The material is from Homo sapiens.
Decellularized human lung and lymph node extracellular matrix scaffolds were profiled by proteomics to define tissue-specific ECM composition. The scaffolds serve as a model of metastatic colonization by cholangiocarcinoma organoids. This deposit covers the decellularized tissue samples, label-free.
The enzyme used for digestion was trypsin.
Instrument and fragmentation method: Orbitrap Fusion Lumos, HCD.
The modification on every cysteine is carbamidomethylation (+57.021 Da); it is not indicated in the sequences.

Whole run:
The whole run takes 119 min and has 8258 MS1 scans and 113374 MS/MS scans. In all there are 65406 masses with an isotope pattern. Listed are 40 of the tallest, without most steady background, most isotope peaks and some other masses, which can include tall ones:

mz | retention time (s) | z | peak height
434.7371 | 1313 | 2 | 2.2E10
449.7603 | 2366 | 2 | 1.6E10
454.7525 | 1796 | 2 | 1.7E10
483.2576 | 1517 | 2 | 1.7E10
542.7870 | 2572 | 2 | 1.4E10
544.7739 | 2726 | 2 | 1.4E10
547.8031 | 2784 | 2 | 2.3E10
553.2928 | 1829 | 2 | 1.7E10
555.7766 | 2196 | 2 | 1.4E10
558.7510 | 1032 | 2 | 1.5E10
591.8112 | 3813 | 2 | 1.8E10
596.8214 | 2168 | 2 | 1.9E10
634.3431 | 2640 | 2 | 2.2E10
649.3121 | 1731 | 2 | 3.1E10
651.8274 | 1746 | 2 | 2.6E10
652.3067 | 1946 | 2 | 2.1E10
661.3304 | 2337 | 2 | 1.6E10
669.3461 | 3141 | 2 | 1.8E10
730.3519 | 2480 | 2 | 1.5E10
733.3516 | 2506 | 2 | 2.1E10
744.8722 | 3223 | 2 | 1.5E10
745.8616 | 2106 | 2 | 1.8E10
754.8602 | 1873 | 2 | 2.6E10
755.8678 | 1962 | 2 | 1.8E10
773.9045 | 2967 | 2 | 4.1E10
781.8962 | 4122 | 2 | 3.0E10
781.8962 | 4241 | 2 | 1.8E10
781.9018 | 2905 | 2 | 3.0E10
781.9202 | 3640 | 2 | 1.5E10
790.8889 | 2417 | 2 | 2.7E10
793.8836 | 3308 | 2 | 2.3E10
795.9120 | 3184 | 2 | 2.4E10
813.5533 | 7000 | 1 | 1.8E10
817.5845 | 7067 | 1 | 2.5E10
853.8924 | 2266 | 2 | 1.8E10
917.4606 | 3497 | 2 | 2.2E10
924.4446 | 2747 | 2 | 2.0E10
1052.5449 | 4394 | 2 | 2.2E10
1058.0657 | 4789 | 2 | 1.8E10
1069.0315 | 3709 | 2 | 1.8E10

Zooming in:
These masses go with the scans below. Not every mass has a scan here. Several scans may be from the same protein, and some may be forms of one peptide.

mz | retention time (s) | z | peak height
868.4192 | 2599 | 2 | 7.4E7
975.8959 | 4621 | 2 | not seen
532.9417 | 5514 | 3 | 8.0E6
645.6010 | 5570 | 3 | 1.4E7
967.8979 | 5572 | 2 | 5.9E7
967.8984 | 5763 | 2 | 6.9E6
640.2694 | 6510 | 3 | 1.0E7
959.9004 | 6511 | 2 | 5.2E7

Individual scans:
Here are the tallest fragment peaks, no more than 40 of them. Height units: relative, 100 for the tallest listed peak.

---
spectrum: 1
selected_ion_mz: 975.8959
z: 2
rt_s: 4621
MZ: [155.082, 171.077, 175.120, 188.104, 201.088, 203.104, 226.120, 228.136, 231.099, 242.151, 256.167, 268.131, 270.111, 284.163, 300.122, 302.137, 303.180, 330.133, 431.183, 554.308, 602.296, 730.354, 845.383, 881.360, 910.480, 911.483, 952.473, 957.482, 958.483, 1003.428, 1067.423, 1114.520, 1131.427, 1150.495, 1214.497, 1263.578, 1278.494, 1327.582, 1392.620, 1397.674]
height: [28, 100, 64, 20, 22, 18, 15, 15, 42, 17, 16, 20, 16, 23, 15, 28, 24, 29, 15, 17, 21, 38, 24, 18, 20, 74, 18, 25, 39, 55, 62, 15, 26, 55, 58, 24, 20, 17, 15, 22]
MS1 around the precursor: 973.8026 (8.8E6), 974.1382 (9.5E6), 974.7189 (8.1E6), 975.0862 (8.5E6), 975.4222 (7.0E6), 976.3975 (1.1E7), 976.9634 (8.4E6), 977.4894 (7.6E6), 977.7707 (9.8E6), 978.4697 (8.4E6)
Putative peptide: TEAEELFGETM(ox)EM(ox)MDR (confidence 40%) / TEAEELFGETM(ox)EMM(ox)DR (confidence 30%) / TEAEELFGETMEM(ox)M(ox)DR (confidence 20%)
The fragments leave the site open.
From: Laminin subunit beta-3 (LAMB3, Q13751)
Fragment assignments, taking the likeliest candidate:
mz,ion
175.120,y1+
1131.427,y9+
1278.494,y10+
231.099,b2+
302.137,b3+
431.183,b4+
881.360,y7-CH4SO+
1067.423,y9-CH4SO+
1214.497,y10-CH4SO+
1327.582,y11-CH4SO+
203.104,a2+

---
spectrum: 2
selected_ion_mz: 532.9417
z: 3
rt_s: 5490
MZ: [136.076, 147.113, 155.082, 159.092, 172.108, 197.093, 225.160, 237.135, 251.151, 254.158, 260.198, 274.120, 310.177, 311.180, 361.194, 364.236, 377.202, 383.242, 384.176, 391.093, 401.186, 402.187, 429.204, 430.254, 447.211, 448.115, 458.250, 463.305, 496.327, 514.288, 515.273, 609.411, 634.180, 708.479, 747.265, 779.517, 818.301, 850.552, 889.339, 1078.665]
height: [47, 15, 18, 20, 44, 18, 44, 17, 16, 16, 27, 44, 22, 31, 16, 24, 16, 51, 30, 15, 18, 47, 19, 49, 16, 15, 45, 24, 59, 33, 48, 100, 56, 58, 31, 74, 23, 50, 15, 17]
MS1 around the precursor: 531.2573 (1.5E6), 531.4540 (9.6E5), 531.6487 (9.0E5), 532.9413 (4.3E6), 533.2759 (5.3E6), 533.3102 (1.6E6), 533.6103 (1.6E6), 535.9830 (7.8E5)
Putative peptide: ADGDCDLAAVILHVK (confidence 99%)
From: C-C motif chemokine 28 (CCL28, Q9NRJ3)
Fragment assignments:
mz,ion
147.113,y1+
383.242,y3+
496.327,y4+
609.411,y5+
708.479,y6+
779.517,y7+
850.552,y8+
1078.665,y10+
634.180,b6+
747.265,b7+
818.301,b8+
889.339,b9+
237.135,internal HV
251.151,internal LH
364.236,internal ILH
391.093,internal DCD
448.115,internal DGDC
463.305,internal VILH

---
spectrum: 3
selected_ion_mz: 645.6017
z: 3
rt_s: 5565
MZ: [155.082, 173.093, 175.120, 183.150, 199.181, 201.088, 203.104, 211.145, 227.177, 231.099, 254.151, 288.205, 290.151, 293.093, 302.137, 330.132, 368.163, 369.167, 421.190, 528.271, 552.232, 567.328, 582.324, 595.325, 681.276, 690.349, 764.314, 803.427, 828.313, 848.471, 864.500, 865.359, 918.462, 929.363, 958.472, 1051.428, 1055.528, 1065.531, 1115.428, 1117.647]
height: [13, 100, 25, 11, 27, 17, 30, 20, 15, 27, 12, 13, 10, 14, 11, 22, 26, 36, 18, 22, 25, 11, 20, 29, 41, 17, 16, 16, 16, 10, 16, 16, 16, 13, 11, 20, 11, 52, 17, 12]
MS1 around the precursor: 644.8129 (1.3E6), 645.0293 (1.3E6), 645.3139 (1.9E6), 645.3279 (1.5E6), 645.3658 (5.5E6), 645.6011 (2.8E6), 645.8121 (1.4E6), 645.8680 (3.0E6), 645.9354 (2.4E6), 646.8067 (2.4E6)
Putative peptide: TEAEELFGETM(ox)EMMDR (confidence 99%)
From: Laminin subunit beta-3 (LAMB3, Q13751)
Fragment assignments:
mz,ion
175.120,y1+
290.151,y2+
421.190,y3+
552.232,y4+
681.276,y5+
828.313,y6+
929.363,y7+
1115.428,y9+
231.099,b2+
302.137,b3+
764.314,y6-CH4SO+
865.359,y7-CH4SO+
1051.428,y9-CH4SO+
203.104,a2+
330.132,internal EAE

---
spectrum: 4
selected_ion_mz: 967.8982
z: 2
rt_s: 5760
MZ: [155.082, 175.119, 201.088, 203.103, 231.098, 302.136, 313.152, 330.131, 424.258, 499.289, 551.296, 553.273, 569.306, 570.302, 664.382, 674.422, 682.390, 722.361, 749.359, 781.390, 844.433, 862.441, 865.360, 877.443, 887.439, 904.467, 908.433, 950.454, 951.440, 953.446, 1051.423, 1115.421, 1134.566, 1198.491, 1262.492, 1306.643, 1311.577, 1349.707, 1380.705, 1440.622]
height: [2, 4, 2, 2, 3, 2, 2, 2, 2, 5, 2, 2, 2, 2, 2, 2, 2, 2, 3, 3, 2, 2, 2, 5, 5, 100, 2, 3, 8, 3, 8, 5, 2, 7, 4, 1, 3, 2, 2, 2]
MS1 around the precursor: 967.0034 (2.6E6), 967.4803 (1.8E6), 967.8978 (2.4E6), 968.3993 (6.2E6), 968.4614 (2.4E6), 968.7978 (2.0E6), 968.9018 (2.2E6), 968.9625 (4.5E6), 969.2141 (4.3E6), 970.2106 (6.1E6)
Putative peptide: TEAEELFGETM(ox)EMMDR (confidence 35%) / TEAEELFGETMEM(ox)MDR (confidence 30%) / TEAEELFGETMEMM(ox)DR (confidence 25%)
The fragments leave the site open.
From: Laminin subunit beta-3 (LAMB3, Q13751)
Fragment assignments, taking the likeliest candidate:
mz,ion
175.119,y1+
1115.421,y9+
1262.492,y10+
231.098,b2+
302.136,b3+
865.360,y7-CH4SO+
1051.423,y9-CH4SO+
1198.491,y10-CH4SO+
1311.577,y11-CH4SO+
1440.622,y12-CH4SO+
203.103,a2+

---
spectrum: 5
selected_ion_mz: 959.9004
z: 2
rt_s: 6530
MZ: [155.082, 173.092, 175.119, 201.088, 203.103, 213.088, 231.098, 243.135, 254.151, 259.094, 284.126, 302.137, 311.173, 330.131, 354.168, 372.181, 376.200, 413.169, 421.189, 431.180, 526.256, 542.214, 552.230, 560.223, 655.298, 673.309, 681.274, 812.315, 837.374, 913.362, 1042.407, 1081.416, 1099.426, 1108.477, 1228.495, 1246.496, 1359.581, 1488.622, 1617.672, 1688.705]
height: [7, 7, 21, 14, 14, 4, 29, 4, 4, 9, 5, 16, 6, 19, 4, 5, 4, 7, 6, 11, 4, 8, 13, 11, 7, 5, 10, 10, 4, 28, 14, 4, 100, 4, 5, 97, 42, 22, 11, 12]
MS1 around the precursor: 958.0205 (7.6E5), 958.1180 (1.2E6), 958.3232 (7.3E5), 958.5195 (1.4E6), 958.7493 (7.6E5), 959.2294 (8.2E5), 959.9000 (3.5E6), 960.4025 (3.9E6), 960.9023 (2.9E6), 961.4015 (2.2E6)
Relative to scan 3, this peptide measures about 16.00 Da lighter. Shared peaks include that scan's b2+, b3+, y1+, y3+, y4+ and y5+. Shifted by that mass: scan 3's y6+ to 812.315, y7+ to 913.362, y9+ to 1099.426.
Putative peptide: TEAEELFGETMEMMDR (confidence 99%)
From: Laminin subunit beta-3 (LAMB3, Q13751)
Fragment assignments:
mz,ion
175.119,y1+
421.189,y3+
552.230,y4+
681.274,y5+
812.315,y6+
913.362,y7+
1042.407,y8+
1099.426,y9+
1246.496,y10+
1359.581,y11+
1488.622,y12+
1617.672,y13+
1688.705,y14+
231.098,b2+
302.137,b3+
431.180,b4+
560.223,b5+
673.309,b6+
1081.416,y9-H2O+
1228.495,y10-H2O+
213.088,b2-H2O+
284.126,b3-H2O+
413.169,b4-H2O+
542.214,b5-H2O+
655.298,b6-H2O+
203.103,a2+
173.092,internal EA-CO
201.088,internal EA
243.135,internal EL
259.094,internal EE
330.131,internal EAE
354.168,internal EEL-H2O
372.181,internal EEL

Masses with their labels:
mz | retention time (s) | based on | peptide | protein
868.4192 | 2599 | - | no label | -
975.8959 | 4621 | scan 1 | TEAEELFGETM(ox)EM(ox)MDR (site uncertain) | LAMB3
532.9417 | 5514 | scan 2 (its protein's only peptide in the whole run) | ADGDCDLAAVILHVK | CCL28 (rests on one peptide)
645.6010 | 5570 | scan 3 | TEAEELFGETM(ox)EMMDR | LAMB3
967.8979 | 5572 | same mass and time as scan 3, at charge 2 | TEAEELFGETM(ox)EMMDR | LAMB3
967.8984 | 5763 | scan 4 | TEAEELFGETM(ox)EMMDR (site uncertain) | LAMB3
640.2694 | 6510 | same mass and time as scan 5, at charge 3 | TEAEELFGETMEMMDR | LAMB3
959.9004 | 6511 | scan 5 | TEAEELFGETMEMMDR | LAMB3